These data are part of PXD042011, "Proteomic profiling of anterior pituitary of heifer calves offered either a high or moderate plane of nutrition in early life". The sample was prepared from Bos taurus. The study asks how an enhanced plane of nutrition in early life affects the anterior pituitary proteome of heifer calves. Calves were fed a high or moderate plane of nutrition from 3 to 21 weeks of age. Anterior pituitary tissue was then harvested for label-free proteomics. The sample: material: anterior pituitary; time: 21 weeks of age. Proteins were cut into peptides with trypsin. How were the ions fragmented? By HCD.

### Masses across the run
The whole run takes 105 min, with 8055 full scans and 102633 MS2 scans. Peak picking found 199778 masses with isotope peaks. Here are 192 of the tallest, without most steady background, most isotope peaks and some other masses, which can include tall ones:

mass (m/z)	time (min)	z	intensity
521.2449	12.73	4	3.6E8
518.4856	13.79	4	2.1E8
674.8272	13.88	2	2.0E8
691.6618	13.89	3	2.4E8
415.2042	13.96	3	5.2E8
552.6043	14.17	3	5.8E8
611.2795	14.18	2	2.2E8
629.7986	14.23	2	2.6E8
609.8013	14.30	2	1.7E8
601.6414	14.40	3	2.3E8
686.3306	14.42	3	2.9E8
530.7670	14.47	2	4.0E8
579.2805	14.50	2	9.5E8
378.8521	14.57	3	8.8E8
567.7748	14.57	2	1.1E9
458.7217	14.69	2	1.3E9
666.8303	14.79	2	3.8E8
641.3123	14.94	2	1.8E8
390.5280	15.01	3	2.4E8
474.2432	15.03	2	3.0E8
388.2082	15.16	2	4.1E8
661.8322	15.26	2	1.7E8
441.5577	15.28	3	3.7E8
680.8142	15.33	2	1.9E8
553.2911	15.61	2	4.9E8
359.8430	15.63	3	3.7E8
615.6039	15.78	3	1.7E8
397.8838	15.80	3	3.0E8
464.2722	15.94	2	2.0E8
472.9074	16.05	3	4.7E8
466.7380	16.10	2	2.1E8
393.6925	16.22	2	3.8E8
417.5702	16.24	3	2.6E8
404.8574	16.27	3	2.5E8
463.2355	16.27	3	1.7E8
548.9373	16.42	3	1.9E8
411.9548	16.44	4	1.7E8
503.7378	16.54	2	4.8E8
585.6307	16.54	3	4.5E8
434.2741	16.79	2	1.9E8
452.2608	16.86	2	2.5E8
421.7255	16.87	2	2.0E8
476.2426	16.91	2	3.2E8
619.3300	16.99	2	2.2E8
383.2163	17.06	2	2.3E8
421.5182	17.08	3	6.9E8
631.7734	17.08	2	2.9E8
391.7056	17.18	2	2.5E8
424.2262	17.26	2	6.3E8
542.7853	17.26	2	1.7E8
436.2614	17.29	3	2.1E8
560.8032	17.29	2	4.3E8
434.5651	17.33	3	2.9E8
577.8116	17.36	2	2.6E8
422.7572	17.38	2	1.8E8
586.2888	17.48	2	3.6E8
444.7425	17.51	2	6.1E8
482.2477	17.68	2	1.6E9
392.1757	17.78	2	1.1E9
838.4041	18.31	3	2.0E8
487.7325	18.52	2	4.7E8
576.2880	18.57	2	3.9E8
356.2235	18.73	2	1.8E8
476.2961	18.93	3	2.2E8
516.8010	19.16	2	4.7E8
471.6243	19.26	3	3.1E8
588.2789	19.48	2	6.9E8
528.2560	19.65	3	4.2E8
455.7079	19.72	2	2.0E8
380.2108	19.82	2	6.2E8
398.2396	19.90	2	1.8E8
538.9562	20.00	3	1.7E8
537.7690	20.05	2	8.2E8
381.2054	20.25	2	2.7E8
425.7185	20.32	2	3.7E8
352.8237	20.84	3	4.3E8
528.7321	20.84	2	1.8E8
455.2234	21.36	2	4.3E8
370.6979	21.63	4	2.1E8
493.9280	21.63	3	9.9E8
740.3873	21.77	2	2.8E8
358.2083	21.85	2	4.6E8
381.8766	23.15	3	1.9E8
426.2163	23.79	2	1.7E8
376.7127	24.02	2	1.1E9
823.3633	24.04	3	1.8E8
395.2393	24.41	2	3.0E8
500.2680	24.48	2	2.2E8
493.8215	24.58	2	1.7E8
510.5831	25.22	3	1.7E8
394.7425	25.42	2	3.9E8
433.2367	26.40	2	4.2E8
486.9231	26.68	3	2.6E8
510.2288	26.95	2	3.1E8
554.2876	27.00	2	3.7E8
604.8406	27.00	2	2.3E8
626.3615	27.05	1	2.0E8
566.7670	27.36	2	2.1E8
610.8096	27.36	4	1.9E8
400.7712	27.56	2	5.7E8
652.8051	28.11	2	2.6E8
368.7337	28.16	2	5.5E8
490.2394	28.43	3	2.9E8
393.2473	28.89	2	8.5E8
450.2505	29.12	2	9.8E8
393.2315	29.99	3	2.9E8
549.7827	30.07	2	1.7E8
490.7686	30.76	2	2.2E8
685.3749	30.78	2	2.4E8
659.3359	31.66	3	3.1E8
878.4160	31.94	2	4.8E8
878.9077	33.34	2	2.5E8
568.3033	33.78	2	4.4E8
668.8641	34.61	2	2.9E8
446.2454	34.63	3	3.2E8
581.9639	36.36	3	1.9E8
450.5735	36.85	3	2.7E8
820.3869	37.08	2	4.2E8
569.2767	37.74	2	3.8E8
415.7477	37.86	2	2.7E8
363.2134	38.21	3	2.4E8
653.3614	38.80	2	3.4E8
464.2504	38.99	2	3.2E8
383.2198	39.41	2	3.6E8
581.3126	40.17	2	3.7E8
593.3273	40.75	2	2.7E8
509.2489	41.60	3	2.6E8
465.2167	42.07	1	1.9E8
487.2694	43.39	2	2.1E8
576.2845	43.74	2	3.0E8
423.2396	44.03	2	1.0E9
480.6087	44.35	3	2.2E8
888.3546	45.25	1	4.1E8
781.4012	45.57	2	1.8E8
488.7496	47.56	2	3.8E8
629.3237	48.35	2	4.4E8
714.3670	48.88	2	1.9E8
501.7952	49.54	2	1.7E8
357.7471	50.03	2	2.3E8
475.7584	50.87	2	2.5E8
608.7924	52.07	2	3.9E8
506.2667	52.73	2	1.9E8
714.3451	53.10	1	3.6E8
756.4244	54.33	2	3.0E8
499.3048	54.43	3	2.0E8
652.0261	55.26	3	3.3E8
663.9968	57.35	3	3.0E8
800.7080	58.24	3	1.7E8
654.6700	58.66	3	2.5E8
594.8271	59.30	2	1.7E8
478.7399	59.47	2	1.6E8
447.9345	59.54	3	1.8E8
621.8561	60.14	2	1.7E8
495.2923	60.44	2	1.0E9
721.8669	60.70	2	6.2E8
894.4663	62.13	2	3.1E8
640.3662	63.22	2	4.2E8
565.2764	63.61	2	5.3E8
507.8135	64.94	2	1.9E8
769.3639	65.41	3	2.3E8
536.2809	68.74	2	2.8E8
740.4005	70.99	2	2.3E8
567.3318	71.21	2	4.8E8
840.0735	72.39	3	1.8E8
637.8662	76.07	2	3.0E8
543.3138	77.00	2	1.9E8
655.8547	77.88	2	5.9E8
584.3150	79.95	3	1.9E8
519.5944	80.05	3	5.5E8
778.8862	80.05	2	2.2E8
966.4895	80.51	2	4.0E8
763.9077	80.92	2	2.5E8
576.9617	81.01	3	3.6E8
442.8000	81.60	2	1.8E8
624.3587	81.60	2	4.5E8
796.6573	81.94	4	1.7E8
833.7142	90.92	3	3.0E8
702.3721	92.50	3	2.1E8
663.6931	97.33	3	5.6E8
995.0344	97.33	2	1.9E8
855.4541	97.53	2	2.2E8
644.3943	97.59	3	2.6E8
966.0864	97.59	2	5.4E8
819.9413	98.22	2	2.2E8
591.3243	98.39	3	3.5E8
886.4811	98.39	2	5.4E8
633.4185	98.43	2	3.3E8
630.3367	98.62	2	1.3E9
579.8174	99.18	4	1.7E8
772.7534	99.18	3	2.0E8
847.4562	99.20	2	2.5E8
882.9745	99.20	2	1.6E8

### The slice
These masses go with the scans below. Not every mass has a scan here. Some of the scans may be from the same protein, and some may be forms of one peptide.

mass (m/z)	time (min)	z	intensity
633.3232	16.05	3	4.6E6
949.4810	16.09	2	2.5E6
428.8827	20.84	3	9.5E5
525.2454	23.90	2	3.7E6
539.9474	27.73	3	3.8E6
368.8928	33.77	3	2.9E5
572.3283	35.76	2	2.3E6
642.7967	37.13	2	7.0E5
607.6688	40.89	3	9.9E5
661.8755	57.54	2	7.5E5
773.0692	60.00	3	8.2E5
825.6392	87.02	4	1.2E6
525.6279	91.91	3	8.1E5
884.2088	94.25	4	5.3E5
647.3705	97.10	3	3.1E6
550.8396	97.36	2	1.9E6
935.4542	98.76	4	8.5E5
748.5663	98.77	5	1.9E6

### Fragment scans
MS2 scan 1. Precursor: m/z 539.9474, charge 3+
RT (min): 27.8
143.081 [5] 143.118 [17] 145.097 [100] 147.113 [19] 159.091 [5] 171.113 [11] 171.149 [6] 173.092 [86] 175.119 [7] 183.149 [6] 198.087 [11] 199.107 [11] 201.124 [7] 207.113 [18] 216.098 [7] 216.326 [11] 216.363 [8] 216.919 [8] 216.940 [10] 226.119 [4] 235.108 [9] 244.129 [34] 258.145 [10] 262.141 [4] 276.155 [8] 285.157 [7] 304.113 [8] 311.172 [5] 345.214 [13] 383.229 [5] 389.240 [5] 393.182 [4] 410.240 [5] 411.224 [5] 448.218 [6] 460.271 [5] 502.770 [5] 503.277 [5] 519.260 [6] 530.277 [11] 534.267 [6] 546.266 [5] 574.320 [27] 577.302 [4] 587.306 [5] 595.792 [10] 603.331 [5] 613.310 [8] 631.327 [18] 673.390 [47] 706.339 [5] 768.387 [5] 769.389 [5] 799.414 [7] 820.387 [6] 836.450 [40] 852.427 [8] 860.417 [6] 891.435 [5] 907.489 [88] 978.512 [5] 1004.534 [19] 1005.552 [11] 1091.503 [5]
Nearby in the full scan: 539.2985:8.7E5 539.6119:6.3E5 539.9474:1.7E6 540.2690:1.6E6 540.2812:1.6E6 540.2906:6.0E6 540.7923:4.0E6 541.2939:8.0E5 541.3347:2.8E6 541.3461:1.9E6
Peptide matches:
* QSIVVAASSRPEMDK (confidence 90%)
What each peak is:
| m/z | ion |
|---|---|
| 147.113 | y1 |
| 262.141 | y2 |
| 393.182 | y3 |
| 1091.503 | y10 |
| 546.266 | y10++ |
| 595.792 | y11++ |
| 216.098 | b2 |
| 244.129 | y2-H2O |
| 198.087 | b2-H2O |
| 311.172 | b3-H2O |
| 410.240 | b4-H2O |
| 411.224 | b4-NH3 |
| 534.267 | parent-NH3+++ |
Probably mixed in: RLMETPANEMTPTK (3+), giving y3 345.214, b4 530.277, y5 577.302, b5 631.327, b7 799.414, y7 820.387

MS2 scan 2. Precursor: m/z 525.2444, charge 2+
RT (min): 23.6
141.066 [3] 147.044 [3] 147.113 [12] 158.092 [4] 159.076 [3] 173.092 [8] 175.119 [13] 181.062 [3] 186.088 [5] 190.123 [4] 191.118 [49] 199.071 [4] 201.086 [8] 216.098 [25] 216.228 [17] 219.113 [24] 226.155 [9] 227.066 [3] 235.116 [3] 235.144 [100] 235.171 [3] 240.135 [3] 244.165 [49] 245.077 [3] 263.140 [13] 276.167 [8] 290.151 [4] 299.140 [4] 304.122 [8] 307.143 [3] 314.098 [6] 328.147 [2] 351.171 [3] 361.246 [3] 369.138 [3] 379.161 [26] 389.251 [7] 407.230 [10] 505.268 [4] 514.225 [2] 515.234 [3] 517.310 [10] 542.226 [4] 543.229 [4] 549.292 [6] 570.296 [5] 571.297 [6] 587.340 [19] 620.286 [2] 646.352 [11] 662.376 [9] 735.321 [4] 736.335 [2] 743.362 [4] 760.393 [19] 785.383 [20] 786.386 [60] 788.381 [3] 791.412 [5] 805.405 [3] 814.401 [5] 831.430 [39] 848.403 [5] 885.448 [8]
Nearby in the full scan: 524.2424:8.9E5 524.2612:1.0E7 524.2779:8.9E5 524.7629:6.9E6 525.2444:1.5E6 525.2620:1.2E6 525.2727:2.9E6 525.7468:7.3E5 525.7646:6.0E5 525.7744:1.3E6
Peptide matches:
* EDSMPETLK (confidence 35%)
* something unlisted (confidence 65%)
What each peak is:
| m/z | ion |
|---|---|
| 147.113 | y1 |
| 361.246 | y3 |
| 587.340 | y5 |
| 805.405 | y7 |
| 245.077 | b2 |
| 788.381 | y7-NH3 |
| 227.066 | b2-H2O |
| 314.098 | b3-H2O |
Probably mixed in: AFANEQLTR (2+), giving y1 175.119, b2 219.113, y2 276.167, b3 290.151, y3 389.251, y4 517.310, y5 646.352, y6 760.393, y7 831.430

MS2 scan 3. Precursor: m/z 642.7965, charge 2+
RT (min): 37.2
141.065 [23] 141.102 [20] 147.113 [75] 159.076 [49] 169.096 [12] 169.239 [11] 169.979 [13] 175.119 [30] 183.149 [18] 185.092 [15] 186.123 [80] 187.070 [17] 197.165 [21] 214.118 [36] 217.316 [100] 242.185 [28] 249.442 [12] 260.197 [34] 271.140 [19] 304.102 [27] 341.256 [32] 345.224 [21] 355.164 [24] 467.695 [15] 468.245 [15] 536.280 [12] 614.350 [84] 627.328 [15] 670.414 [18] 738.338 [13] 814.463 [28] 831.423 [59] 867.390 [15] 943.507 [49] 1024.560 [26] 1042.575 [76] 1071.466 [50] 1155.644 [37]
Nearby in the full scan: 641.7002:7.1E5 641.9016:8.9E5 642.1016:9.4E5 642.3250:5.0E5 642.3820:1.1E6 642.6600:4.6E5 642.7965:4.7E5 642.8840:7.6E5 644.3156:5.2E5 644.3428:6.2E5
Peptide matches:
* NVGFESDGGGAFK (confidence 99%)
What each peak is:
| m/z | ion |
|---|---|
| 147.113 | y1 |
| 536.280 | y6 |
| 738.338 | y8 |
| 867.390 | y9 |
| 1071.466 | y11 |
| 214.118 | b2 |
| 271.140 | b3 |
| 186.123 | a2 |

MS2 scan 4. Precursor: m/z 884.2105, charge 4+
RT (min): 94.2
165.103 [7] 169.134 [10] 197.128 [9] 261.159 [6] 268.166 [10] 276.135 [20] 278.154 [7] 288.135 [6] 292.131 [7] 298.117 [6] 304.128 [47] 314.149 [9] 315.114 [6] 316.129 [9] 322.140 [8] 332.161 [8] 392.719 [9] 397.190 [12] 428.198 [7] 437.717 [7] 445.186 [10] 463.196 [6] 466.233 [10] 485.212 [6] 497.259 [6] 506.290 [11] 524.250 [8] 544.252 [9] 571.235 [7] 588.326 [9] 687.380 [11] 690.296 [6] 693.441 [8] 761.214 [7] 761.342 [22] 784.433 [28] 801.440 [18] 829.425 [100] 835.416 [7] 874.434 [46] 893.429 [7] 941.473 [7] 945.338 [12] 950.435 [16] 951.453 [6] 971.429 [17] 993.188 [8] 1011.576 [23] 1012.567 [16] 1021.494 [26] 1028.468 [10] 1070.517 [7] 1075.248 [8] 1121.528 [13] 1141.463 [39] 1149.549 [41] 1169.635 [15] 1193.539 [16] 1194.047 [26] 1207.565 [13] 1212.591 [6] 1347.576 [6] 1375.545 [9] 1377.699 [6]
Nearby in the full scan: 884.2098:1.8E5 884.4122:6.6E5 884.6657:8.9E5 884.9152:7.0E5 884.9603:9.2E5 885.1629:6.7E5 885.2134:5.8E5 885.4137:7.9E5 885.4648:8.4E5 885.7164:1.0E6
Peptide matches:
* ASYYQLALEQLHSHPEALEALGTPLNVHYLR (confidence 60%)
* something unlisted (confidence 40%)
What each peak is:
| m/z | ion |
|---|---|
| 588.326 | y4 |
| 801.440 | y6 |
| 1011.576 | y8 |
| 506.290 | y8++ |
| 1169.635 | y10 |
| 322.140 | b3 |
| 304.128 | b3-H2O |
| 1021.494 | b9-H2O |
| 1149.549 | b10-H2O |

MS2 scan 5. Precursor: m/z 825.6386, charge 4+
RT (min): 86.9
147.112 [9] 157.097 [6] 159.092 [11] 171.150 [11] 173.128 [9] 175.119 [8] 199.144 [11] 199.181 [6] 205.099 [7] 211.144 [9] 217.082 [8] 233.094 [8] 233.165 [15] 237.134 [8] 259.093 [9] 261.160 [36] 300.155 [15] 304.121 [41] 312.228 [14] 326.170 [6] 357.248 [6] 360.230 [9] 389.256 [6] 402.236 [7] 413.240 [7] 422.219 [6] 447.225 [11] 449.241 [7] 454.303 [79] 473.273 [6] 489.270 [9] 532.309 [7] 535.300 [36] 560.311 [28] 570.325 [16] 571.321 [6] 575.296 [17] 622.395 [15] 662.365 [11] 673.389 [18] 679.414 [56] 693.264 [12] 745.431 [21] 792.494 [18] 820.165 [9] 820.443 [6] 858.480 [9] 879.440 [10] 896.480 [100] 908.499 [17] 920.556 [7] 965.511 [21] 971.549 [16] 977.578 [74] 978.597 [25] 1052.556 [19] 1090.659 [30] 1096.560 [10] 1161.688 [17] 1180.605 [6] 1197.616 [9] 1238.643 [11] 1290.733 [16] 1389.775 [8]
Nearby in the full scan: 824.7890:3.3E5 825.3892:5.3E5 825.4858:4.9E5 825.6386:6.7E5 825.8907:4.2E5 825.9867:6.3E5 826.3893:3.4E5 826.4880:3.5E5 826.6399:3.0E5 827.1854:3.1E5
Peptide matches:
* VHGQLPLYGMTMEESEEEWGVPHC[Carbamidomethyl]LTLR via the M+1 peak (confidence 99%)
What each peak is:
| m/z | ion |
|---|---|
| 175.119 | y1 |
| 389.256 | y3 |
| 662.365 | y5 |
| 896.480 | y7 |
| 1052.556 | y9 |
| 1238.643 | y10 |
| 237.134 | b2 |
| 422.219 | b4 |
| 535.300 | b5 |
| 745.431 | b7 |
| 908.499 | b8 |
| 965.511 | b9 |
| 1096.560 | b10 |
| 1197.616 | b11 |
| 879.440 | y7-NH3 |
| 489.270 | y8-H2O++ |
| 1180.605 | b11-NH3 |
| 159.092 | Imm-W |

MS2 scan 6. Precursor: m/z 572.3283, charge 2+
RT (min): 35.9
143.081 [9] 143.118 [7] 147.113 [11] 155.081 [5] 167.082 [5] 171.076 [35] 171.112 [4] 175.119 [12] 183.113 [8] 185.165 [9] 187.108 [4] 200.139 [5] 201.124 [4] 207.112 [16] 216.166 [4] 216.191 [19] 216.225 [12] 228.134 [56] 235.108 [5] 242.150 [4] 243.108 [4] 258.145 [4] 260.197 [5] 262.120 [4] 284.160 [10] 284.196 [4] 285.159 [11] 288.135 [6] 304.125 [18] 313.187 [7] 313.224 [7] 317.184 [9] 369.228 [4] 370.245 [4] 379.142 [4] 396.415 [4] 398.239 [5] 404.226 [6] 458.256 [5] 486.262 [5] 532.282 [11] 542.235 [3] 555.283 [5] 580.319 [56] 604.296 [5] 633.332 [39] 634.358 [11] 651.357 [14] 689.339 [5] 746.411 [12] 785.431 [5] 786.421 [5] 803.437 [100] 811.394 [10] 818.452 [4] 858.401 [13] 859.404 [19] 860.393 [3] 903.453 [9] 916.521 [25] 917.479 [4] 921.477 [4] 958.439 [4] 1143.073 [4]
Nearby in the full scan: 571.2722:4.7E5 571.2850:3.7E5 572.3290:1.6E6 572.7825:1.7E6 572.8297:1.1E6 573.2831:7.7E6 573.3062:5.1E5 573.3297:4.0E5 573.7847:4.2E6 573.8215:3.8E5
Peptide matches:
* AGVIGLTQSAAR (confidence 99%)
What each peak is:
| m/z | ion |
|---|---|
| 175.119 | y1 |
| 404.226 | y4 |
| 532.282 | y5 |
| 633.332 | y6 |
| 746.411 | y7 |
| 803.437 | y8 |
| 916.521 | y9 |
| 228.134 | b3 |
| 398.239 | b5 |
| 785.431 | y8-H2O |
| 200.139 | a3 |
| 370.245 | a5 |
| 284.196 | int(IGL) |

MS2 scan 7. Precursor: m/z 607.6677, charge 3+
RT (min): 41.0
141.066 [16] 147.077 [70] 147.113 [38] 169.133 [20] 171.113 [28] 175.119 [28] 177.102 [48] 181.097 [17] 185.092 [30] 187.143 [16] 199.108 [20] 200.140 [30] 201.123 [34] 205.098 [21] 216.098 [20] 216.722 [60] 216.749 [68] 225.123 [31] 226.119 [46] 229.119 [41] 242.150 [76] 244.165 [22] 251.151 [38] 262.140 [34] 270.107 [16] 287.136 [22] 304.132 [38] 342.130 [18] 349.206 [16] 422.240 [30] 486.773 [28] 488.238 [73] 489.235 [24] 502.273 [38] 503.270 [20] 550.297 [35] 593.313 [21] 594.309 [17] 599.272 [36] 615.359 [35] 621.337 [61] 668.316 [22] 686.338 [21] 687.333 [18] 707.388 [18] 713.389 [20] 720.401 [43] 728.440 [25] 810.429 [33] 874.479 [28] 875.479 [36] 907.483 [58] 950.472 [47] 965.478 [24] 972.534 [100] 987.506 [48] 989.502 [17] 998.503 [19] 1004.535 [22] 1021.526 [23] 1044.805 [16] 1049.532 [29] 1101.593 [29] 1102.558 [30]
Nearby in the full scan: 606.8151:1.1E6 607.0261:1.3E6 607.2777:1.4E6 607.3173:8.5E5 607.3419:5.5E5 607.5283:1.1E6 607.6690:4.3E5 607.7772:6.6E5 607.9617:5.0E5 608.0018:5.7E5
Peptide matches:
* PAGPVQAVPPPPPAATEPK (confidence 99%)
What each peak is:
| m/z | ion |
|---|---|
| 147.113 | y1 |
| 244.165 | y2 |
| 713.389 | y7 |
| 810.429 | y8 |
| 907.483 | y9 |
| 1004.535 | y10 |
| 1101.593 | y11 |
| 226.119 | b3 |
| 422.240 | b5 |
| 550.297 | b6 |
| 621.337 | b7 |
| 720.401 | b8 |
| 229.119 | y4-NH3++ |
| 987.506 | y10-NH3 |

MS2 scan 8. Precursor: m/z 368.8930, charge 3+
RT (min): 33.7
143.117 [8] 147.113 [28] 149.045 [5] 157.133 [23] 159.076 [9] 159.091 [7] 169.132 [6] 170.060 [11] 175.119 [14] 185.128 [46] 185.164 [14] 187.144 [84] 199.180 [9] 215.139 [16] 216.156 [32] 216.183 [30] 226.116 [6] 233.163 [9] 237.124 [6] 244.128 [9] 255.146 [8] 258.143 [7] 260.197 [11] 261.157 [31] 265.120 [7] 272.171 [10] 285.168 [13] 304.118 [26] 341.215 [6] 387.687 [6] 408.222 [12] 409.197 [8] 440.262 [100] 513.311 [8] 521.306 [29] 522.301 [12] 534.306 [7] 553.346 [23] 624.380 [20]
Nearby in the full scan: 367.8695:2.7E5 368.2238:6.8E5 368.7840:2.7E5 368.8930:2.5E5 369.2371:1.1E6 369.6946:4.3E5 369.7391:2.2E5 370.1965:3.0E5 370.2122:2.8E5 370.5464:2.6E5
Peptide matches: no reliable match

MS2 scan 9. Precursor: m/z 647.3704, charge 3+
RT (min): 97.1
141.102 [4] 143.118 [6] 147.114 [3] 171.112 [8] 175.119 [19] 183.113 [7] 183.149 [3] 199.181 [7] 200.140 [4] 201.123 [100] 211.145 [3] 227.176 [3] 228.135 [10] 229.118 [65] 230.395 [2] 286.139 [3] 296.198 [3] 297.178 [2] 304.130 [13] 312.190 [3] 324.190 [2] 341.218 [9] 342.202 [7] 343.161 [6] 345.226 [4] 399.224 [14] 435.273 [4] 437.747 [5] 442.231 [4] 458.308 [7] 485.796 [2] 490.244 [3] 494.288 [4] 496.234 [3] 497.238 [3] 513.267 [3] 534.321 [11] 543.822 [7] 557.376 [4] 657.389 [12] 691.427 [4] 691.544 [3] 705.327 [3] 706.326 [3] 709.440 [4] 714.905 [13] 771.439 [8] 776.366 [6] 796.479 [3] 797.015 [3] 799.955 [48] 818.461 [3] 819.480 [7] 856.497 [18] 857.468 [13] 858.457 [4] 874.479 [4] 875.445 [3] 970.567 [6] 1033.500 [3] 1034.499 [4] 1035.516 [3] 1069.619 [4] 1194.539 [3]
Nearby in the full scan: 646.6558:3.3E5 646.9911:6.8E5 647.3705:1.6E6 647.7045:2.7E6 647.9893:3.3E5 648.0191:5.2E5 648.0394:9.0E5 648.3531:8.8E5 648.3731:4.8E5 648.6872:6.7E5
Peptide matches:
* DLIGIDNLVIPGREFIR (confidence 99%)
What each peak is:
| m/z | ion |
|---|---|
| 175.119 | y1 |
| 435.273 | y3 |
| 874.479 | y7 |
| 437.747 | y7++ |
| 494.288 | y8++ |
| 543.822 | y9++ |
| 657.389 | y11++ |
| 714.905 | y12++ |
| 771.439 | y13++ |
| 799.955 | y14++ |
| 856.497 | y15++ |
| 229.118 | b2 |
| 342.202 | b3 |
| 399.224 | b4 |
| 857.468 | y7-NH3 |
| 1069.619 | y9-NH3 |
| 324.190 | b3-H2O |
| 201.123 | a2 |
| 143.118 | int(IG-CO) |
| 171.112 | int(IG) |
| 183.149 | int(IP-CO) |
| 199.181 | int(LI-CO) |
| 200.140 | int(NL-CO) |
| 211.145 | int(IP) |
| 227.176 | int(LI) |
| 228.135 | int(NL) |
| 286.139 | int(GID) |
| 343.161 | int(IDN) |
| 442.231 | int(DNLV) |
| 490.244 | int(GREF) |

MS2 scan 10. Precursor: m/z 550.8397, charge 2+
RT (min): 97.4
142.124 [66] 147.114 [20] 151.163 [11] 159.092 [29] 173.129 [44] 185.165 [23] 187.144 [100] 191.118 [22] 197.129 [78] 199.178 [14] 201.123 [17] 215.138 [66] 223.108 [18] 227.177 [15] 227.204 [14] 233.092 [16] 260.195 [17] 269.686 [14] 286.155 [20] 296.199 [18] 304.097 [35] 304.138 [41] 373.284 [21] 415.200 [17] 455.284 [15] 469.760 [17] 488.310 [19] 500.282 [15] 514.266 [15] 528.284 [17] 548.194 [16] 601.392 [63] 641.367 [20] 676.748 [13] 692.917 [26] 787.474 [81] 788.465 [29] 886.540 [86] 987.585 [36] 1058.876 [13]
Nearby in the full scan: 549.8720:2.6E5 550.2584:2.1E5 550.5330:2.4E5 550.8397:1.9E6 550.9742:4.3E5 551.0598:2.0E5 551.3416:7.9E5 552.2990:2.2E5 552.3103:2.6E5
Peptide matches:
* ITVWLDLLK (confidence 99%)
What each peak is:
| m/z | ion |
|---|---|
| 147.114 | y1 |
| 260.195 | y2 |
| 373.284 | y3 |
| 488.310 | y4 |
| 601.392 | y5 |
| 787.474 | y6 |
| 886.540 | y7 |
| 987.585 | y8 |
| 215.138 | b2 |
| 500.282 | b4 |
| 197.129 | b2-H2O |
| 296.199 | b3-H2O |
| 187.144 | a2 |
| 173.129 | int(TV-CO) |
| 201.123 | int(TV) |
| 227.177 | int(LL) |
| 286.155 | int(VW) |
| 415.200 | int(WLD) |
| 455.284 | int(LDLL) |
| 514.266 | int(VWLD) |
| 528.284 | int(WLDL) |
| 159.092 | Imm-W |

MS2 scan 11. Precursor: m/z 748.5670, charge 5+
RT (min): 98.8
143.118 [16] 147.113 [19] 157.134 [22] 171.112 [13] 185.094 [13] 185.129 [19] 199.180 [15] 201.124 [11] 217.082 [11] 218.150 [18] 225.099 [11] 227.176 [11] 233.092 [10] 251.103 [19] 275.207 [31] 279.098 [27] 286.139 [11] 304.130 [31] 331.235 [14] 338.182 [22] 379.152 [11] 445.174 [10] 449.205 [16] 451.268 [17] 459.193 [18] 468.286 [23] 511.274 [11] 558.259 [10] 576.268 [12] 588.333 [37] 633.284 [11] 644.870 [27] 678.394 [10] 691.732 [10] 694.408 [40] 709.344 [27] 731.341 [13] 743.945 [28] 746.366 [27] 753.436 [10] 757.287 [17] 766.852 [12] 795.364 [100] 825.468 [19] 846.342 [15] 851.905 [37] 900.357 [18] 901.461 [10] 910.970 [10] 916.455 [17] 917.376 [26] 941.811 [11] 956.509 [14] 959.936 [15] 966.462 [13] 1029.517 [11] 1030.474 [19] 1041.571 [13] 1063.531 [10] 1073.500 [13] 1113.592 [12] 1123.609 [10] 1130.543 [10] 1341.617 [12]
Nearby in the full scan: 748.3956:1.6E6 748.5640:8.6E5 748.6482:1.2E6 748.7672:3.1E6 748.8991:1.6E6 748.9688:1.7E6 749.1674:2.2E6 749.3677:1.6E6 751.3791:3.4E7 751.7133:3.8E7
Peptide matches:
* LAC[Carbamidomethyl]NDNSAALLISHIVQSEIGDFDEASDREHLAK (confidence 90%)
What each peak is:
| m/z | ion |
|---|---|
| 147.113 | y1 |
| 218.150 | y2 |
| 331.235 | y3 |
| 753.436 | y6 |
| 709.344 | y12++ |
| 766.852 | y13++ |
| 795.364 | y14++ |
| 851.905 | y15++ |
| 959.936 | y17++ |
| 1073.500 | y19++ |
| 185.129 | b2 |
| 846.342 | b8 |
| 917.376 | b9 |
| 910.970 | b17++ |
| 201.124 | y2-NH3 |
| 451.268 | y4-NH3 |
| 757.287 | b7-H2O |
| 900.357 | b9-NH3 |
| 157.134 | a2 |
| 143.118 | int(IG-CO) |
| 171.112 | int(IG) |
| 199.180 | int(LL-CO) |
| 217.082 | int(SE) |
| 225.099 | int(SH) |
| 227.176 | int(LL) |
| 286.139 | int(IGD) |
| 338.182 | int(ISH) |

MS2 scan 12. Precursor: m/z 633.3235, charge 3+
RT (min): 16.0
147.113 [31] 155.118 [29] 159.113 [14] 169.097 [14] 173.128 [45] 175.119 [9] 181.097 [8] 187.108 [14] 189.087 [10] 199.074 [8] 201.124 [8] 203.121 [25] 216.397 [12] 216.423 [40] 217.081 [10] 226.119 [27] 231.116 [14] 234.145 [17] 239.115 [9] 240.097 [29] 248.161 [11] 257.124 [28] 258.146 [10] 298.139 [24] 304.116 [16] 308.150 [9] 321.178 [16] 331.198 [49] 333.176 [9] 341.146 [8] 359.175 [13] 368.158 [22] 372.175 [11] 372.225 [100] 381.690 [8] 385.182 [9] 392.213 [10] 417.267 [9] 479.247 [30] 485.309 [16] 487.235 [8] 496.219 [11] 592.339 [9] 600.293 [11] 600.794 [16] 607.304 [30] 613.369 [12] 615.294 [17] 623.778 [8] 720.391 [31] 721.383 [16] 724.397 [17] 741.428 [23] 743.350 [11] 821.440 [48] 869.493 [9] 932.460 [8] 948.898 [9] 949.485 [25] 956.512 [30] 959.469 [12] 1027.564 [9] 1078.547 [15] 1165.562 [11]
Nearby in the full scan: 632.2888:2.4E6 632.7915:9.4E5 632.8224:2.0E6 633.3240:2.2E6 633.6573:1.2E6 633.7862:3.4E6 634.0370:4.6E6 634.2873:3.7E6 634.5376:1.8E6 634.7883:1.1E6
Peptide matches:
* VMQQQQQASQQQLPQK (confidence 99%)
What each peak is:
| m/z | ion |
|---|---|
| 147.113 | y1 |
| 372.225 | y3 |
| 485.309 | y4 |
| 613.369 | y5 |
| 741.428 | y6 |
| 869.493 | y7 |
| 956.512 | y8 |
| 1027.564 | y9 |
| 231.116 | b2 |
| 359.175 | b3 |
| 487.235 | b4 |
| 615.294 | b5 |
| 743.350 | b6 |
| 258.146 | y2-NH3 |
| 724.397 | y6-NH3 |
| 203.121 | a2 |
| 949.485 | parent++ |
| 385.182 | int(QQQ) |
Probably mixed in: VSEQTLQSASSK (2+), giving b2 187.108, y2 234.145, y3 321.178, y4 392.213, y5 479.247, y6 607.304, y7 720.391, y8 821.440

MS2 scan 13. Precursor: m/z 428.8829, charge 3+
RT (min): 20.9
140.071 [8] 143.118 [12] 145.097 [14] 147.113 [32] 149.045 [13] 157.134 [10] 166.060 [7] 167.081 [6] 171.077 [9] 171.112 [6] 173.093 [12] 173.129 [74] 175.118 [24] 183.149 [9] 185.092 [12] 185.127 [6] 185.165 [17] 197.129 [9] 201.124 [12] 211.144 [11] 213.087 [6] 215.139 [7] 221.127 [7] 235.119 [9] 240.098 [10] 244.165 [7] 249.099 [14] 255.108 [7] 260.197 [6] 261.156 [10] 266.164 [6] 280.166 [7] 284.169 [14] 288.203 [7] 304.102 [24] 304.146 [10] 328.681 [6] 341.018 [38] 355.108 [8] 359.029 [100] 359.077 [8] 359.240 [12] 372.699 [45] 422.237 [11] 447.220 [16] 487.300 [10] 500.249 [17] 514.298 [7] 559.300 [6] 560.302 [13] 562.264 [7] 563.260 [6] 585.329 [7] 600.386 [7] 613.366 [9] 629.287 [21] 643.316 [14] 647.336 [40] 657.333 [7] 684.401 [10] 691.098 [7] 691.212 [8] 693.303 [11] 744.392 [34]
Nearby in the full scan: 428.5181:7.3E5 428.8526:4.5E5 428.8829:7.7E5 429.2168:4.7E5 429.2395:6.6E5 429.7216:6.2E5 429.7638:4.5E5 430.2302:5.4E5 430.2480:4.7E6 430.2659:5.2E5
Peptide matches:
* DRLDEPHFGAK (confidence 90%)
What each peak is:
| m/z | ion |
|---|---|
| 147.113 | y1 |
| 422.237 | y4 |
| 559.300 | y5 |
| 328.681 | y6++ |
| 500.249 | b4 |
| 629.287 | b5 |
| 201.124 | y2-NH3 |
| 255.108 | b2-NH3 |
Probably mixed in: IPSIGENK (2+), giving b2 211.144, y2 261.156, y4 447.220, y5 560.302, y6 647.336, y7 744.392

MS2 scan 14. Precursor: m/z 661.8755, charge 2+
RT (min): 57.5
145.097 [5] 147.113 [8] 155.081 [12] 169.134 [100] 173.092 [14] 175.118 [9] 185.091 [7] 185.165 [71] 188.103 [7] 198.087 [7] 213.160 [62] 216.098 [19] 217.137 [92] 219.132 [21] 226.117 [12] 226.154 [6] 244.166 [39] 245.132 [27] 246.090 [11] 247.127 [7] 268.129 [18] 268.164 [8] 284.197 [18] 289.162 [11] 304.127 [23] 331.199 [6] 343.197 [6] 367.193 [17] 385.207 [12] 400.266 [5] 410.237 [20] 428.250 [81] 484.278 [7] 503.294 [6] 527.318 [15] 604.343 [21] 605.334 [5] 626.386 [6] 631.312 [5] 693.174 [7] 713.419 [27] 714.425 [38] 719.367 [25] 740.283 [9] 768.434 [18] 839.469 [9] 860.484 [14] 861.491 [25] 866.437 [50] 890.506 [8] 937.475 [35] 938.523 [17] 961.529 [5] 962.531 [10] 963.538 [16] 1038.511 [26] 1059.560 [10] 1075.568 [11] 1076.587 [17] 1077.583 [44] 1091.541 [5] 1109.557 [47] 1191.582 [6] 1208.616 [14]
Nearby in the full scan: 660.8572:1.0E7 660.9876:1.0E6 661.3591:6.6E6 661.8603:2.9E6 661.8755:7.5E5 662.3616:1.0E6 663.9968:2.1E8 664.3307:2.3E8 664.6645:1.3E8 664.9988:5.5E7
Peptide matches:
* [Acetyl]-AATVVAPPGALASR (confidence 90%)
What each peak is:
| m/z | ion |
|---|---|
| 175.118 | y1 |
| 768.434 | y8 |
| 839.469 | y9 |
| 185.091 | b2 |
| 385.207 | b4 |
| 484.278 | b5 |
| 268.129 | b3-H2O |
| 367.193 | b4-H2O |
Probably mixed in: IMNTFSVVPSPK (2+), giving y1 147.113, y2 244.166, b2 245.132, y3 331.199, y4 428.250, y5 527.318, y6 626.386, y7 713.419, y8 860.484, y9 961.529, y10 1075.568

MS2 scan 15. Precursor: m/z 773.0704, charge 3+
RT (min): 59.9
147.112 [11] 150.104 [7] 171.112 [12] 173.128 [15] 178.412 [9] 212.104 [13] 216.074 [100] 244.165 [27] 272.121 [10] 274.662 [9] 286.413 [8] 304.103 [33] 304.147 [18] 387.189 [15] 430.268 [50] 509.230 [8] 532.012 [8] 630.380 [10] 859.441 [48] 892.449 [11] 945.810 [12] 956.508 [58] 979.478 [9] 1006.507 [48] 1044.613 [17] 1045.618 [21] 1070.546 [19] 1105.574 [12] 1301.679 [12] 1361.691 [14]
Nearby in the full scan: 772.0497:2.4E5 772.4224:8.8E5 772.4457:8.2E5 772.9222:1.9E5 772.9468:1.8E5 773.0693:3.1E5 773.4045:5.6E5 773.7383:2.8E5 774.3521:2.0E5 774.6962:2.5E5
Peptide matches:
* RFIQENAFVAANPNDSLPSVK (confidence 90%)
What each peak is:
| m/z | ion |
|---|---|
| 147.112 | y1 |
| 430.268 | y4 |
| 630.380 | y6 |
| 956.508 | y9 |
| 1070.546 | y10 |
| 859.441 | b7 |
| 1006.507 | b8 |
| 1105.574 | b9 |
| 1361.691 | b12 |
| 171.112 | int(VA) |
| 212.104 | int(NP) |

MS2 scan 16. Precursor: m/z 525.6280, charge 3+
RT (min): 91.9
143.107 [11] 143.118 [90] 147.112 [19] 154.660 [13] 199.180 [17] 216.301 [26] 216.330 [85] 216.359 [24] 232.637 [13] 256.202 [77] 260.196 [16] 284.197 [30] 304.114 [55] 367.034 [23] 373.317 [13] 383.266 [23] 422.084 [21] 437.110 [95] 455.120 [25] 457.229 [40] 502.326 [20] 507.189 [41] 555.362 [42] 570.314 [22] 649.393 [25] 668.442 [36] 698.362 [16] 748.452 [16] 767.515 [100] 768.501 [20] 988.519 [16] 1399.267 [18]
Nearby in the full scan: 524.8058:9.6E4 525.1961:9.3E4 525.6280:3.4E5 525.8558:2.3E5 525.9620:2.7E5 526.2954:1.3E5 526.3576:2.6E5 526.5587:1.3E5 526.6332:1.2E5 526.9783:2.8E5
Peptide matches:
* RWNLQEVFLELK (confidence 99%)
What each peak is:
| m/z | ion |
|---|---|
| 147.112 | y1 |
| 260.196 | y2 |
| 502.326 | y4 |
| 649.393 | y5 |
| 748.452 | y6 |
| 457.229 | b3 |
| 570.314 | b4 |
| 698.362 | b5 |
| 988.519 | y8-NH3 |

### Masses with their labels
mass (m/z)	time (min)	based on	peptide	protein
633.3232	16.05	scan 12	VMQQQQQASQQQLPQK	SF3A1
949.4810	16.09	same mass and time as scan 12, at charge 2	VMQQQQQASQQQLPQK	SF3A1
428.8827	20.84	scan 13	DRLDEPHFGAK	PPM1L
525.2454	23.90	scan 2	EDSMPETLK (only a guess)	FARP1, if the peptide is right
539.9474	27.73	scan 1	QSIVVAASSRPEMDK	FARP1
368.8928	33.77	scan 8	no label	-
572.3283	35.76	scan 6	AGVIGLTQSAAR	HSD17B8
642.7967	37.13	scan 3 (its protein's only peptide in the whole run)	NVGFESDGGGAFK	NUP50 (rests on one peptide)
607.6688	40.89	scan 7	PAGPVQAVPPPPPAATEPK	SF3A1
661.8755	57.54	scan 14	[Acetyl]-AATVVAPPGALASR	EIF2B5
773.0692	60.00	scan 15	RFIQENAFVAANPNDSLPSVK	UMPS
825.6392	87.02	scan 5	VHGQLPLYGMTMEESEEEWGVPHC[Carbamidomethyl]LTLR via the M+1 peak	FARP1
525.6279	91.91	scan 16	RWNLQEVFLELK	COA1
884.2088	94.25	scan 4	ASYYQLALEQLHSHPEALEALGTPLNVHYLR (uncertain)	COA1, if the peptide is right
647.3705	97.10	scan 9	DLIGIDNLVIPGREFIR	a variant or close relative of FARP1
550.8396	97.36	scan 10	ITVWLDLLK	FARP1
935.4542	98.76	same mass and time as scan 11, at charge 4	LAC[Carbamidomethyl]NDNSAALLISHIVQSEIGDFDEASDREHLAK	FARP1
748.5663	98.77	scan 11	LAC[Carbamidomethyl]NDNSAALLISHIVQSEIGDFDEASDREHLAK	FARP1

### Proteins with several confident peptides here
- Scans 1, 5, 9, 10 and 11: 5 peptides of FERM, ARHGEF and pleckstrin domain-containing protein 1 (FARP1, A0ABI0P3S2) or of its close relatives. Scan 2 may belong here too.
- Scans 7 and 12: 2 peptides of Splicing factor 3A subunit 1 (SF3A1, A2VDN6). These scans cover residues 2-20 and 116-131 of its 793 residues.